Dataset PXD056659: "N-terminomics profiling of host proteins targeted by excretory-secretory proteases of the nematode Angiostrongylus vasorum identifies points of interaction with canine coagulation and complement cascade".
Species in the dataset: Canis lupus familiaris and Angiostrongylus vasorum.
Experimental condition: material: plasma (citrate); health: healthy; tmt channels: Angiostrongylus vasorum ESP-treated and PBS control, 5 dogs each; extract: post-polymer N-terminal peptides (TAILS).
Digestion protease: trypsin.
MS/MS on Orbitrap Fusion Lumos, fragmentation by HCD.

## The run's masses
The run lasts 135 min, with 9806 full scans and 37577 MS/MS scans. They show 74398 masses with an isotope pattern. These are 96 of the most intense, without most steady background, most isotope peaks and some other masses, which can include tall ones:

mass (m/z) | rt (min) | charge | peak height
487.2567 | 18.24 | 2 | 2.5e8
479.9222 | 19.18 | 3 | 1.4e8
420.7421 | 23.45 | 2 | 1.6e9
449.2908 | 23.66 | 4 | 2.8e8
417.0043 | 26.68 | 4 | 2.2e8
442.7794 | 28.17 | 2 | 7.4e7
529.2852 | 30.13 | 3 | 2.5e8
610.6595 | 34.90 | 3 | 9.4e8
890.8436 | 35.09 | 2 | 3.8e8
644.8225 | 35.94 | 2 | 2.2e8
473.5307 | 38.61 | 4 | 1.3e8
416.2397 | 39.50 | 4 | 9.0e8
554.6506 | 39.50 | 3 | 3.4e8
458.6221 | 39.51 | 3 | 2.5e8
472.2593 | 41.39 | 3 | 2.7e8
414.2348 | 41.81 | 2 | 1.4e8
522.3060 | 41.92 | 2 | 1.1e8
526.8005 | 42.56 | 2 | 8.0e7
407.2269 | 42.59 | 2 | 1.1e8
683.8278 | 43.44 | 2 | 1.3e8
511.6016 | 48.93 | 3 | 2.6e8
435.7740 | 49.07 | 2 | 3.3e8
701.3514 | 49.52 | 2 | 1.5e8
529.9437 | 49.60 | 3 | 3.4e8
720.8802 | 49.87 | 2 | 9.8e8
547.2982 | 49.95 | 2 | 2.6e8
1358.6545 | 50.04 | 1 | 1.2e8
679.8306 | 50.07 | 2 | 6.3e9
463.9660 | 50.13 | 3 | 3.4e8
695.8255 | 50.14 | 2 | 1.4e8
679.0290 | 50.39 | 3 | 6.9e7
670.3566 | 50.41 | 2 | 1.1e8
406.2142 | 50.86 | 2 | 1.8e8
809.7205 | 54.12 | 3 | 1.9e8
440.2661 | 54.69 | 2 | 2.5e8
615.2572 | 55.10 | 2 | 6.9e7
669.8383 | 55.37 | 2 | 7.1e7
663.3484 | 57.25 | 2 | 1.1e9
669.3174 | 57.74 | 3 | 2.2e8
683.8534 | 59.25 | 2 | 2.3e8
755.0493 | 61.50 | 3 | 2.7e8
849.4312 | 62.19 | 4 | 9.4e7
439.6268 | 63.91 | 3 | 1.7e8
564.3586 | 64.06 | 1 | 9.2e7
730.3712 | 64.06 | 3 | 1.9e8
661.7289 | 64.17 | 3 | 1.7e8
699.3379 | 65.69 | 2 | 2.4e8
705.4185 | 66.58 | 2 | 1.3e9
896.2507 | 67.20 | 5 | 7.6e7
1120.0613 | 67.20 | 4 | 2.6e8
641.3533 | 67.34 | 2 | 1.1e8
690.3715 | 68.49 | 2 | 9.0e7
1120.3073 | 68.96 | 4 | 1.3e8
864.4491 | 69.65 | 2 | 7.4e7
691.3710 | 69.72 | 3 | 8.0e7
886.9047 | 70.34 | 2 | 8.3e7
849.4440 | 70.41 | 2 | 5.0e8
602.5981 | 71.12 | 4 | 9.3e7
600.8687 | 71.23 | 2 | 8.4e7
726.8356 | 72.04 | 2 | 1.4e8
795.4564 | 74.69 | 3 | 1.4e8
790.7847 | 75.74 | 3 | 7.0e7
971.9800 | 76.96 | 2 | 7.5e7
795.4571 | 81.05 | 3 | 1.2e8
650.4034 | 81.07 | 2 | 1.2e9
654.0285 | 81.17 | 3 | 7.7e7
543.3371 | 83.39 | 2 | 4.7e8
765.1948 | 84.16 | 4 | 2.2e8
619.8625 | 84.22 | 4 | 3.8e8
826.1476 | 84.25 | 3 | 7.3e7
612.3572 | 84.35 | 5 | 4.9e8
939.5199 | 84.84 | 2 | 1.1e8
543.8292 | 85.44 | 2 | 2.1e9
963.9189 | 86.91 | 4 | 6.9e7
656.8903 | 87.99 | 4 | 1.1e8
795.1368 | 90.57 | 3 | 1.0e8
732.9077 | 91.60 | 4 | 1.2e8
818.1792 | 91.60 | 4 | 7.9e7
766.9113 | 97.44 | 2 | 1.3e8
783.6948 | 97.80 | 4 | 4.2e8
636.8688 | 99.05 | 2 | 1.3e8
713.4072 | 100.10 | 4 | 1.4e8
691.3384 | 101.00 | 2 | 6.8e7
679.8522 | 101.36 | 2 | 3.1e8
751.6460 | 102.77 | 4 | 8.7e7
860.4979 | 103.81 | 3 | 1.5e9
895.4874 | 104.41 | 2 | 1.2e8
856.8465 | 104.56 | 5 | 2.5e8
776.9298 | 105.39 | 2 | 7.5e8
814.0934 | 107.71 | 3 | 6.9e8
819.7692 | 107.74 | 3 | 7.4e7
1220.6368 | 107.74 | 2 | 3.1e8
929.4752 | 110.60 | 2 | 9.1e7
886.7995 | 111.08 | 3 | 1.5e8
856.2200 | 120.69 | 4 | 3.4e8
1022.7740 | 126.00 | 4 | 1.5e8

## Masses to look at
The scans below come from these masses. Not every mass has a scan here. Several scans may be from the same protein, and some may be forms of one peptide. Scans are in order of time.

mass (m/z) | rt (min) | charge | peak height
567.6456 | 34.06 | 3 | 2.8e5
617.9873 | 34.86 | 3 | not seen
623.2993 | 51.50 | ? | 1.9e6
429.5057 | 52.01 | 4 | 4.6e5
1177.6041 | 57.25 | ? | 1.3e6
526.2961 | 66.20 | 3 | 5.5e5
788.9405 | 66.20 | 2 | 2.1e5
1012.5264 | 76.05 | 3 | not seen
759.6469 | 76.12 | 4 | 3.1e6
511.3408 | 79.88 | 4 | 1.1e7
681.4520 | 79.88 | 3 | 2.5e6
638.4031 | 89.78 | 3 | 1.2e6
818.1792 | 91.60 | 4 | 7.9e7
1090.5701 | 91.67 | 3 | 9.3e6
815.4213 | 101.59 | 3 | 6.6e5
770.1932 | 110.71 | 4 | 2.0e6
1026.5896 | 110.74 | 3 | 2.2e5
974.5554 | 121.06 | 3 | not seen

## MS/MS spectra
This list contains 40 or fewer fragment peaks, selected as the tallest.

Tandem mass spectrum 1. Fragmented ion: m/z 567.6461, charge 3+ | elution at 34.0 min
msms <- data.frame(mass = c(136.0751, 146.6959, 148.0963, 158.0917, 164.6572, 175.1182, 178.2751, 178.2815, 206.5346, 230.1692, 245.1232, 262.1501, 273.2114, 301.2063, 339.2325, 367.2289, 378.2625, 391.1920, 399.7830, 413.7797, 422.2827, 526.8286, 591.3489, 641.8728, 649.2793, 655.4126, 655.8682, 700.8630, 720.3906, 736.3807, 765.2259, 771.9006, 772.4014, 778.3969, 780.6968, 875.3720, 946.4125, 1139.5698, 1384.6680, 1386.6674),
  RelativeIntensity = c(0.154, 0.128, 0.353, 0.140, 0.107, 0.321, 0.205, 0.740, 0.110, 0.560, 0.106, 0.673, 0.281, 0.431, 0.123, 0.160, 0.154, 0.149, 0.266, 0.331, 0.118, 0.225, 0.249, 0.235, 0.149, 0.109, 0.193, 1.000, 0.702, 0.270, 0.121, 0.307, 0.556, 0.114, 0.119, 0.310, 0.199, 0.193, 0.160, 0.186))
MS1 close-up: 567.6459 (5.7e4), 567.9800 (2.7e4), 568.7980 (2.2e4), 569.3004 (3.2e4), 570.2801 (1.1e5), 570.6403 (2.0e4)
Peak assignments: 175.1182 y1 | 262.1501 y2 | 391.1920 y3 | 649.2793 y5 | 875.3720 y7 | 946.4125 y8 | 700.8630 y10 2+ | 301.2063 b1 | 378.2625 b3 2+ | 413.7797 b4 2+ | 526.8286 b6 2+ | 591.3489 b7 2+ | 655.8682 b8 2+ | 720.3906 b9 2+ | 158.0917 y1-NH3 | 245.1232 y2-NH3 | 273.2114 a1 | 230.1692 cleaved tag
Rank 1: (tmt)-APK(tmt)APEEEESR 99%

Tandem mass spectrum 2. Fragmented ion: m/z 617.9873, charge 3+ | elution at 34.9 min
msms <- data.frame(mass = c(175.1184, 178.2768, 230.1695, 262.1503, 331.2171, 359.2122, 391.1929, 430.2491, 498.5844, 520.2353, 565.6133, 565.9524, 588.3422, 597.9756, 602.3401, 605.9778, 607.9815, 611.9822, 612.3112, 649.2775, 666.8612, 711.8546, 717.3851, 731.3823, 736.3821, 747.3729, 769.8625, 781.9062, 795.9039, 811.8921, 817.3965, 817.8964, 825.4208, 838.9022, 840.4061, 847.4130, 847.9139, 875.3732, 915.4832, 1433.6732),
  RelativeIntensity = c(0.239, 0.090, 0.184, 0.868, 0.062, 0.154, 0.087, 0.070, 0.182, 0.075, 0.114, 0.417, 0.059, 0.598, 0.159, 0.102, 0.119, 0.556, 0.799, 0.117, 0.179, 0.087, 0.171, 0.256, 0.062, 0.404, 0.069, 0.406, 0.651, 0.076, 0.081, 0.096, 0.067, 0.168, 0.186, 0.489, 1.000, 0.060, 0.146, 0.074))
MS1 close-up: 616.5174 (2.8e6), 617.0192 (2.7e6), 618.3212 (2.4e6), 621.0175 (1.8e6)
Peak assignments: -
Rank 1: no reliable match

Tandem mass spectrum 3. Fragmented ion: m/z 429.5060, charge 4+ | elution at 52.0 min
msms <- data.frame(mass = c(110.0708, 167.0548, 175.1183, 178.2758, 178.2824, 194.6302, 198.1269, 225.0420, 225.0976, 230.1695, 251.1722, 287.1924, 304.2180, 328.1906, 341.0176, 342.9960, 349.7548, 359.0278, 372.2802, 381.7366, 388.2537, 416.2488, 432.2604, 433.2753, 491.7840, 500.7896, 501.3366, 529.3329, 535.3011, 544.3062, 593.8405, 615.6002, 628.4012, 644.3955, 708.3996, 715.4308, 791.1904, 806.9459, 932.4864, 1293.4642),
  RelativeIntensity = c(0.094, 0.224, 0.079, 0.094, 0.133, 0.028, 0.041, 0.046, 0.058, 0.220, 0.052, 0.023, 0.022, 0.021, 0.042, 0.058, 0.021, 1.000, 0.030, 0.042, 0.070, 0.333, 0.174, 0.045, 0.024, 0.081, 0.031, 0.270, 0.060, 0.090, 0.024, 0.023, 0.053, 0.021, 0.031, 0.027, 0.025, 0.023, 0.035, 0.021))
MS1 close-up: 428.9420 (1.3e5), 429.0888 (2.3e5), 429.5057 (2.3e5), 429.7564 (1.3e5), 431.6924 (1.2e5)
Peak assignments: 175.1183 y1 | 381.7366 y4 2+ | 432.2604 y5 2+ | 500.7896 y6 2+ | 544.3062 y7 2+ | 593.8405 y8 2+ | 416.2488 b1 | 529.3329 b2 | 628.4012 b3 | 715.4308 b4 | 644.3955 y3-NH3 | 491.7840 y6-H2O 2+ | 535.3011 y7-H2O 2+ | 388.2537 a1 | 501.3366 a2 | 110.0708 Imm-H | 230.1695 cleaved tag
Rank 1: (tmt)-WIVSHTTK(tmt)ER 99%

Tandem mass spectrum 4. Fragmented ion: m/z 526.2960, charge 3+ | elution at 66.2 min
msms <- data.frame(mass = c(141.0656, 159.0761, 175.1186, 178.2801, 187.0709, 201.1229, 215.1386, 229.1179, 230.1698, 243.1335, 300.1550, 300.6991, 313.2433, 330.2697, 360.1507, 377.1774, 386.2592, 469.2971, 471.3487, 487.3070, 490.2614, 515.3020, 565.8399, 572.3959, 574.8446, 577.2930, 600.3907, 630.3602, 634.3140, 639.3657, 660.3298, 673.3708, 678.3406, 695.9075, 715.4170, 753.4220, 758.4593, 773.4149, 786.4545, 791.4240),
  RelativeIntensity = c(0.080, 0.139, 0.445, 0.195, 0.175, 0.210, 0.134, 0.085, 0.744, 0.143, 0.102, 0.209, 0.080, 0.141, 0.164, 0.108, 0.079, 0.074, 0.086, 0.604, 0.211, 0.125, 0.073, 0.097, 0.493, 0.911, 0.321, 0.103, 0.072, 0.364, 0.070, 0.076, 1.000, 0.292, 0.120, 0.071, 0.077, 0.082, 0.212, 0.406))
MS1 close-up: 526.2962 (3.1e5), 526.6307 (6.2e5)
Peak assignments: 175.1186 y1 | 377.1774 y3 | 490.2614 y4 | 577.2930 y5 | 678.3406 y6 | 791.4240 y7 | 574.8446 y8 2+ | 639.3657 y9 2+ | 695.9075 y10 2+ | 753.4220 y11 2+ | 187.0709 b2 | 300.1550 b3 | 786.4545 b5 | 360.1507 y3-NH3 | 660.3298 y6-H2O | 773.4149 y7-H2O | 565.8399 y8-H2O 2+ | 630.3602 y9-H2O 2+ | 159.0761 a2 | 758.4593 a5 | 201.1229 SL internal | 215.1386 LT internal | 229.1179 DL internal | 243.1335 LE internal | 469.2971 EK(tmt)-H2O internal | 471.3487 K(tmt)L internal | 487.3070 EK(tmt) internal | 572.3959 K(tmt)LT internal | 600.3907 LEK(tmt) internal | 715.4170 DLEK(tmt) internal | 230.1698 cleaved tag
Rank 1: ADLEK(tmt)LTSLSDR 99%

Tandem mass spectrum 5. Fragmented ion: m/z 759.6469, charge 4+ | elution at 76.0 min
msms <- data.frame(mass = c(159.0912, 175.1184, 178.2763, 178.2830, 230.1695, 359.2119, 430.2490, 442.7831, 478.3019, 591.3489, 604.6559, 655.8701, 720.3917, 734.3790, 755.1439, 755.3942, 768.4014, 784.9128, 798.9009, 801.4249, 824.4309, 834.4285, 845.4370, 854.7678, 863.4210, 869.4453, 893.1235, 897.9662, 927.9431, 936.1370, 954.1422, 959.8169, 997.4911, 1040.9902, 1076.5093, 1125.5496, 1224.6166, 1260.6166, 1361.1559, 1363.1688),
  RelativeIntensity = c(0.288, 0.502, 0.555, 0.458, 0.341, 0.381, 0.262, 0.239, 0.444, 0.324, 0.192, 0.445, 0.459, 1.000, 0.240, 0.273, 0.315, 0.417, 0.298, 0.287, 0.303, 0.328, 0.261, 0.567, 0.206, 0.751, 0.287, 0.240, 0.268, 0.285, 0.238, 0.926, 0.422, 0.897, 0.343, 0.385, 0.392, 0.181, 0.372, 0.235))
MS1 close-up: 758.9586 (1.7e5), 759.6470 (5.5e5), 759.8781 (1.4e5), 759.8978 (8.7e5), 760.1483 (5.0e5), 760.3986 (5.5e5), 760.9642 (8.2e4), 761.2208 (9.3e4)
Peak assignments: 175.1184 y1 | 834.4285 y6 | 997.4911 y7 | 1125.5496 y8 | 1224.6166 y9 | 734.3790 y11 2+ | 798.9009 y12 2+ | 863.4210 y13 2+ | 927.9431 y14 2+ | 1040.9902 y16 2+ | 1076.5093 y17 2+ | 869.4453 y19 3+ | 893.1235 y20 3+ | 359.2119 b1 | 430.2490 b2 | 442.7831 b4 2+ | 478.3019 b5 2+ | 591.3489 b7 2+ | 655.8701 b8 2+ | 720.3917 b9 2+ | 784.9128 b10 2+ | 604.6559 b12 3+ | 768.4014 b16 3+ | 801.4249 b17 3+ | 854.7678 b18 3+ | 897.9662 b12-NH3 2+ | 755.1439 precursor-H2O 4+ | 755.3942 precursor-NH3 4+ | 159.0912 Imm-W | 230.1695 cleaved tag
Rank 1: (tmt)-EAPK(tmt)APEEEESRVQYTVC(cam)IWR 99%

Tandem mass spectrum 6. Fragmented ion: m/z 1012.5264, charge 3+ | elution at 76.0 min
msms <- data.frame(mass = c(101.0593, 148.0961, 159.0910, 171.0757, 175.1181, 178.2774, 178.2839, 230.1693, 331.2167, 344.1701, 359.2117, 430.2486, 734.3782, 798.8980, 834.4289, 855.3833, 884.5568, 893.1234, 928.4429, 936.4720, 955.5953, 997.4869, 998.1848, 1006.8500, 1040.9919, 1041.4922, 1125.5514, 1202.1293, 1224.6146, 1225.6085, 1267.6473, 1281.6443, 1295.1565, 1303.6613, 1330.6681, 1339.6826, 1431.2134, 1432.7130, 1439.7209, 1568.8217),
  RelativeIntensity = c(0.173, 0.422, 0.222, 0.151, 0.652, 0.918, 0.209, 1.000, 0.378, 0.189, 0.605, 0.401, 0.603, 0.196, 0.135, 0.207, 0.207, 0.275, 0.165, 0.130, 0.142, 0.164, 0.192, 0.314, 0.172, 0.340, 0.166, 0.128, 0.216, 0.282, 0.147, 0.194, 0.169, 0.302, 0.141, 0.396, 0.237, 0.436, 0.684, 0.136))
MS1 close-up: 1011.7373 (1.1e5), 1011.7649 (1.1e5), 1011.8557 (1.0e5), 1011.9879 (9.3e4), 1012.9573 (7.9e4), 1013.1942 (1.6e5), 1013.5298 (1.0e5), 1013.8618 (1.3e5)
Same neutral mass as scan 5, at another charge and at about the same time. The peaks in common include that scan's y6, y7, y8, y9, y11 2+, y12 2+, y16 2+ and y20 3+.
Peak assignments: 175.1181 y1 | 834.4289 y6 | 997.4869 y7 | 1125.5514 y8 | 1224.6146 y9 | 734.3782 y11 2+ | 798.8980 y12 2+ | 1040.9919 y16 2+ | 1303.6613 y19 2+ | 893.1234 y20 3+ | 359.2117 b1 | 430.2486 b2 | 884.5568 b4 | 955.5953 b5 | 1568.8217 b10 | 1281.6443 b18 2+ | 344.1701 y2-NH3 | 1295.1565 y19-NH3 2+ | 1330.6681 y20-NH3 2+ | 331.2167 a1 | 1006.8500 precursor-NH3 3+ | 159.0910 Imm-W | 230.1693 cleaved tag | 1041.4922 y16 2+ iso1 | 1225.6085 y9 iso1
Rank 1: (tmt)-EAPK(tmt)APEEEESRVQYTVC(cam)IWR 99%

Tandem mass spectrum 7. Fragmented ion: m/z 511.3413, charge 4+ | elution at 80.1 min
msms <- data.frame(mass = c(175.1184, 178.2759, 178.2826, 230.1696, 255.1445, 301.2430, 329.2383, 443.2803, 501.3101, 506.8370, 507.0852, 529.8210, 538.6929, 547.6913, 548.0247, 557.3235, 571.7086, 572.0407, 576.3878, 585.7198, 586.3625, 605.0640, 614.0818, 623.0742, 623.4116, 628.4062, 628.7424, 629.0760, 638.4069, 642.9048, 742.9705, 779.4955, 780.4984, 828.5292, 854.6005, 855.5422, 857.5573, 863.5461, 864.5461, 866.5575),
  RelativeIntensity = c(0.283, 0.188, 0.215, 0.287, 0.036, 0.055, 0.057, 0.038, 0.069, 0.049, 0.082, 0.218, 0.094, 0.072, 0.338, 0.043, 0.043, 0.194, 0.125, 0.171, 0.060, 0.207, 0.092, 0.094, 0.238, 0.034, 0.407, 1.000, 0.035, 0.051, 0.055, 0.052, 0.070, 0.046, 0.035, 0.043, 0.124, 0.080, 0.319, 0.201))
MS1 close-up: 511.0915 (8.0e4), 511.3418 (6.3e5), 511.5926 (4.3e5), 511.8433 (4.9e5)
Peak assignments: 175.1184 y1 | 857.5573 y12 2+ | 572.0407 y12 3+ | 329.2383 b1 | 443.2803 b3 | 557.3235 b4 | 501.3101 b6 2+ | 529.8210 b7 2+ | 586.3625 b8 2+ | 642.9048 b9 2+ | 548.0247 b10 3+ | 585.7198 b11 3+ | 623.4116 b12 3+ | 854.6005 y5-NH3 | 301.2430 a1 | 506.8370 precursor-H2O 4+ | 507.0852 precursor-NH3 4+ | 230.1696 cleaved tag
Rank 1: (tmt)-VGGNSK(tmt)GILK(tmt)ILR 99%

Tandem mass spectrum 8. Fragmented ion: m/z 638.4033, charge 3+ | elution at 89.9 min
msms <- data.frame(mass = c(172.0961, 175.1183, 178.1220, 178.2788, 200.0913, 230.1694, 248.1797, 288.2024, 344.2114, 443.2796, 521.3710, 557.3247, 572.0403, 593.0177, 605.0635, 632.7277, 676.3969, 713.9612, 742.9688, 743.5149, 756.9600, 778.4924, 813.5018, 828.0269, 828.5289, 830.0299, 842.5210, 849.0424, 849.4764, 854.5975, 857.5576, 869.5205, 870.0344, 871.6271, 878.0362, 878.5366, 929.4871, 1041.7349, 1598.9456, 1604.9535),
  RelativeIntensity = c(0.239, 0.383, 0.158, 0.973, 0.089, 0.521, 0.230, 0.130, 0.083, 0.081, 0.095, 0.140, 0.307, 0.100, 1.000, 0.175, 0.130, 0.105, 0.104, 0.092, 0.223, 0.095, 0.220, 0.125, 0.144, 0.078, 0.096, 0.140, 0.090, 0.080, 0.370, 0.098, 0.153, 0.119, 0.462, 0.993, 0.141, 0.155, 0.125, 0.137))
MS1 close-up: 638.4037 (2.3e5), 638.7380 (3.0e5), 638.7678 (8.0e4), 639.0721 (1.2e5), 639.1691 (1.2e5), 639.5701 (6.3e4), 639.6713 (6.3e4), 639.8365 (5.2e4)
Compared with scan 7, the neutral mass is about 129.15 Da lighter. The peaks in common include that scan's b3, b4 and y1.
Peak assignments: 175.1183 y1 | 288.2024 y2 | 871.6271 y5 | 1041.7349 y7 | 521.3710 y7 2+ | 443.2796 b3 | 557.3247 b4 | 929.4871 b7 | 756.9600 b10 2+ | 813.5018 b11 2+ | 870.0344 b12 2+ | 854.5975 y5-NH3 | 632.7277 precursor-NH3 3+ | 230.1694 cleaved tag
Rank 1: (tmt)-VGGNSK(succ)GILK(tmt)ILR 85%

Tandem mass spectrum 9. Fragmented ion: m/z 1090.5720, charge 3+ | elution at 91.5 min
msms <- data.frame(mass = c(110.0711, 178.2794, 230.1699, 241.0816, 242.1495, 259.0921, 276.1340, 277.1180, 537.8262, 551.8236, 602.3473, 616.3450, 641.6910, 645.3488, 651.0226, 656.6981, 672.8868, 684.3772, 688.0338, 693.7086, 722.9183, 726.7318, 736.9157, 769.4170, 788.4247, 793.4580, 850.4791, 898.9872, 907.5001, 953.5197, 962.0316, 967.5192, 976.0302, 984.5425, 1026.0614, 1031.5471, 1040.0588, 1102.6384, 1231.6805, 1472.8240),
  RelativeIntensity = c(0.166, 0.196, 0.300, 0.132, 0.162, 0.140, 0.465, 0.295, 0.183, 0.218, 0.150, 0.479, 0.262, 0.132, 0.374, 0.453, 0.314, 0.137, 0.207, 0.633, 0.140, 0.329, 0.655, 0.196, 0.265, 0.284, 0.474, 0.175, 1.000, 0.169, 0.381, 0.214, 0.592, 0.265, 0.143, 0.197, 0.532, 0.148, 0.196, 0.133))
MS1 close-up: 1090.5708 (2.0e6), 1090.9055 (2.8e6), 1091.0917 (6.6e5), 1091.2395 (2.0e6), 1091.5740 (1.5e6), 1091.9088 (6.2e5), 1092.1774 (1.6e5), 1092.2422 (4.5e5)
Peak assignments: 1102.6384 b6 | 551.8236 b6 2+ | 1231.6805 b7 | 616.3450 b7 2+ | 672.8868 b8 2+ | 1472.8240 b9 | 736.9157 b9 2+ | 793.4580 b10 2+ | 850.4791 b11 2+ | 907.5001 b12 2+ | 976.0302 b13 2+ | 1040.0588 b14 2+ | 276.1340 y2-H2O | 277.1180 y2-NH3 | 898.9872 b12-NH3 2+ | 967.5192 b13-NH3 2+ | 1031.5471 b14-NH3 2+ | 241.0816 EE-H2O internal | 242.1495 LQ internal | 259.0921 EE internal | 110.0711 Imm-H | 230.1699 cleaved tag
Rank 1: (tmt)-SGFK(tmt)SHELQLNNHQVQGLEEELQF 90%

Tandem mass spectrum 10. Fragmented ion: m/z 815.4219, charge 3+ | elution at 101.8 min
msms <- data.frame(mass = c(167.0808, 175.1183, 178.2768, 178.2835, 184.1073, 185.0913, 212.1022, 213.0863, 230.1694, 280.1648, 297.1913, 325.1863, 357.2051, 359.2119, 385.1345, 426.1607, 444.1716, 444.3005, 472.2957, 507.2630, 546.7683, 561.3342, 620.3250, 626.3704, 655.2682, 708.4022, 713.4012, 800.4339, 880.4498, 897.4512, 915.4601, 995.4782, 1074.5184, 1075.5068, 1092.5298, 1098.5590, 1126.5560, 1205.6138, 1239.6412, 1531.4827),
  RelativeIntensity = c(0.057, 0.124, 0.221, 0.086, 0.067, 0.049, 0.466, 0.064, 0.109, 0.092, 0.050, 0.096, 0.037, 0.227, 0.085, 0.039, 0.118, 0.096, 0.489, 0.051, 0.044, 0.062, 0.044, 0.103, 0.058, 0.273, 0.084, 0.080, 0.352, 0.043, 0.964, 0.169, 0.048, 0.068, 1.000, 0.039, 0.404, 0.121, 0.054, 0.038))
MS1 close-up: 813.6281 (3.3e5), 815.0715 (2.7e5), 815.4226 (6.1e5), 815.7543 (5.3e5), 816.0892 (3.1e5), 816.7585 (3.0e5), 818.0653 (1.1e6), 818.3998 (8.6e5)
Peak assignments: 175.1183 y1 | 561.3342 y5 | 708.4022 y6 | 880.4498 y8 | 995.4782 y9 | 1092.5298 y10 | 546.7683 y10 2+ | 1205.6138 y11 | 359.2119 b1 | 472.2957 b2 | 626.3704 b4 | 713.4012 b5 | 800.4339 b6 | 915.4601 b7 | 1126.5560 b9 | 1239.6412 b10 | 1074.5184 y10-H2O | 1075.5068 y10-NH3 | 897.4512 b7-H2O | 444.3005 a2 | 1098.5590 a9 | 184.1073 PN-CO internal | 185.0913 DP-CO internal | 212.1022 PN internal | 213.0863 DP internal | 325.1863 PNI internal | 385.1345 PDGD internal | 444.1716 PGSSD internal | 230.1694 cleaved tag
Rank 1: (tmt)-EIPGSSDPNIIPDGDFSSLVR 99%

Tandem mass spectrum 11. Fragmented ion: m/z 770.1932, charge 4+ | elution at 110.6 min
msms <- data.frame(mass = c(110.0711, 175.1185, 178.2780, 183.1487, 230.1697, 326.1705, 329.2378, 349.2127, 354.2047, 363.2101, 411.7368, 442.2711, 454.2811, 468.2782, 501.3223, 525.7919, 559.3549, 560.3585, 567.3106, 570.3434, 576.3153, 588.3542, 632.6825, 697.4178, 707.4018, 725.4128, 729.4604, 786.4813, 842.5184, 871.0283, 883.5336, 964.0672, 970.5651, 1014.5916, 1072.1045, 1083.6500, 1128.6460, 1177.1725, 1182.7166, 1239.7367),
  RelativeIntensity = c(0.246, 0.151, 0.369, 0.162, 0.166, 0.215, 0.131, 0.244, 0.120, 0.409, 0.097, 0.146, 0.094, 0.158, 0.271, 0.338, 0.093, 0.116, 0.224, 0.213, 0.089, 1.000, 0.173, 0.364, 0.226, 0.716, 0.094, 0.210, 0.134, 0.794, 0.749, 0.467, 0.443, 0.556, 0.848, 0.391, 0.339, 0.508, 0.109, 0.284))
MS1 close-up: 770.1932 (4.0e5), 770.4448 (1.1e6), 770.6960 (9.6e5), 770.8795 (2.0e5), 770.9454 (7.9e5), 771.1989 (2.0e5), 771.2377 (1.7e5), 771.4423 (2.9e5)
Peak assignments: 175.1185 y1 | 559.3549 y5 | 729.4604 y7 | 786.4813 y8 | 883.5336 y9 | 442.2711 y9 2+ | 970.5651 y10 | 1083.6500 y11 | 1182.7166 y12 | 1239.7367 y13 | 842.5184 y15 2+ | 871.0283 y16 2+ | 964.0672 y17 2+ | 1014.5916 y18 2+ | 1072.1045 y19 2+ | 1128.6460 y20 2+ | 1177.1725 y21 2+ | 329.2378 b1 | 501.3223 b3 | 588.3542 b4 | 725.4128 b5 | 363.2101 b5 2+ | 411.7368 b6 2+ | 468.2782 b7 2+ | 525.7919 b8 2+ | 576.3153 b9 2+ | 632.6825 b14 3+ | 570.3434 b4-H2O | 707.4018 b5-H2O | 354.2047 b5-H2O 2+ | 567.3106 b9-H2O 2+ | 560.3585 a4 | 697.4178 a5 | 326.1705 PLD internal | 110.0711 Imm-H | 230.1697 cleaved tag
Rank 1: (tmt)-VTASHPLDTWGSK(tmt)GVLSPGGLASLLR 99%

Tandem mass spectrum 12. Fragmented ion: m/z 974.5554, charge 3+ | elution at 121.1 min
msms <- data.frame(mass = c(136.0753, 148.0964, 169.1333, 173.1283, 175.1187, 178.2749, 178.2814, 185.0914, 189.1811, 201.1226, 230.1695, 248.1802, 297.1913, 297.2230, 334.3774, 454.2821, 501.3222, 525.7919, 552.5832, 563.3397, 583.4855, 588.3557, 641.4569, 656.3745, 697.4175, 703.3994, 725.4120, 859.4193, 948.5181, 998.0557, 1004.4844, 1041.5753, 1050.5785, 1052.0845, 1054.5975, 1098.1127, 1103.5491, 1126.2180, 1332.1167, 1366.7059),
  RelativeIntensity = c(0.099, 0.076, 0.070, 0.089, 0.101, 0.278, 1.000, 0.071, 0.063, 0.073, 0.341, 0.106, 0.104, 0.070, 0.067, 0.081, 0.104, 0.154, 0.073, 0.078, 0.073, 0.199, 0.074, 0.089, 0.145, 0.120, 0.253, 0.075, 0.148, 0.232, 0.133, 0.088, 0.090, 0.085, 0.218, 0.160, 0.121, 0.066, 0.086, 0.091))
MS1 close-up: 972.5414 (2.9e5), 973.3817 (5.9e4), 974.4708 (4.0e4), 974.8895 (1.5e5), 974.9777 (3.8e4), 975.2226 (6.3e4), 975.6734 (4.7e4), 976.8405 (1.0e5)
Against scan 11, the neutral mass is about 156.10 Da lighter. Recurring here: scan 11's b3, b4, b5 and b8 2+.
Peak assignments: 501.3222 b3 | 588.3557 b4 | 725.4120 b5 | 1050.5785 b8 | 525.7919 b8 2+ | 948.5181 b14 2+ | 998.0557 b15 2+ | 1054.5975 b16 2+ | 1098.1127 b17 2+ | 697.4175 a5 | 230.1695 cleaved tag
Rank 1: (tmt)-VTASHPLDTWGSK(tmt)GVLSPGGLASLL 90%

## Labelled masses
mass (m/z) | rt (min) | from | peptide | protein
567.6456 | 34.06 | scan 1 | (tmt)-APK(tmt)APEEEESR | C4a anaphylatoxin (A0A8P0PB17)
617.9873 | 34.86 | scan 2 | unknown | -
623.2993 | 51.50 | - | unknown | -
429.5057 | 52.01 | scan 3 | (tmt)-WIVSHTTK(tmt)ER | C4a anaphylatoxin (A0A8P0PB17)
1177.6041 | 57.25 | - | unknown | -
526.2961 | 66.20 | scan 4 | ADLEK(tmt)LTSLSDR | C4a anaphylatoxin (A0A8P0PB17)
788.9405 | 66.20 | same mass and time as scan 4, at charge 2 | ADLEK(tmt)LTSLSDR | C4a anaphylatoxin (A0A8P0PB17)
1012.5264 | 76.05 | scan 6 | (tmt)-EAPK(tmt)APEEEESRVQYTVC(cam)IWR | C4a anaphylatoxin (A0A8P0PB17)
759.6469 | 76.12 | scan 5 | (tmt)-EAPK(tmt)APEEEESRVQYTVC(cam)IWR | C4a anaphylatoxin (A0A8P0PB17)
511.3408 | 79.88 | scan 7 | (tmt)-VGGNSK(tmt)GILK(tmt)ILR | C4a anaphylatoxin (A0A8P0PB17)
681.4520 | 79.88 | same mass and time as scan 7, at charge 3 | (tmt)-VGGNSK(tmt)GILK(tmt)ILR | C4a anaphylatoxin (A0A8P0PB17)
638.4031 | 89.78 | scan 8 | (tmt)-VGGNSK(succ)GILK(tmt)ILR | C4a anaphylatoxin (A0A8P0PB17)
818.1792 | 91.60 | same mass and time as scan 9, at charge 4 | (tmt)-SGFK(tmt)SHELQLNNHQVQGLEEELQF | C4a anaphylatoxin (A0A8P0PB17)
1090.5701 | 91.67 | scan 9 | (tmt)-SGFK(tmt)SHELQLNNHQVQGLEEELQF | C4a anaphylatoxin (A0A8P0PB17)
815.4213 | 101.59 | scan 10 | (tmt)-EIPGSSDPNIIPDGDFSSLVR | C4a anaphylatoxin (A0A8P0PB17)
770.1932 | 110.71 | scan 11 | (tmt)-VTASHPLDTWGSK(tmt)GVLSPGGLASLLR | C4a anaphylatoxin (A0A8P0PB17)
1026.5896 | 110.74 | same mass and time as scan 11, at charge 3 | (tmt)-VTASHPLDTWGSK(tmt)GVLSPGGLASLLR | C4a anaphylatoxin (A0A8P0PB17)
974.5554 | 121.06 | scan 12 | (tmt)-VTASHPLDTWGSK(tmt)GVLSPGGLASLL | C4a anaphylatoxin (A0A8P0PB17)

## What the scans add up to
- Scans 1, 3, 4, 5, 6, 7, 8, 9, 10, 11 and 12: 9 peptides of C4a anaphylatoxin (LOC481722, A0A8P0PB17, Canis lupus). These scans cover residues 1113-1159, 1470-1479, 1491-1514, 1524-1536, 1608-1628 and 1653-1664 of its 1898 residues.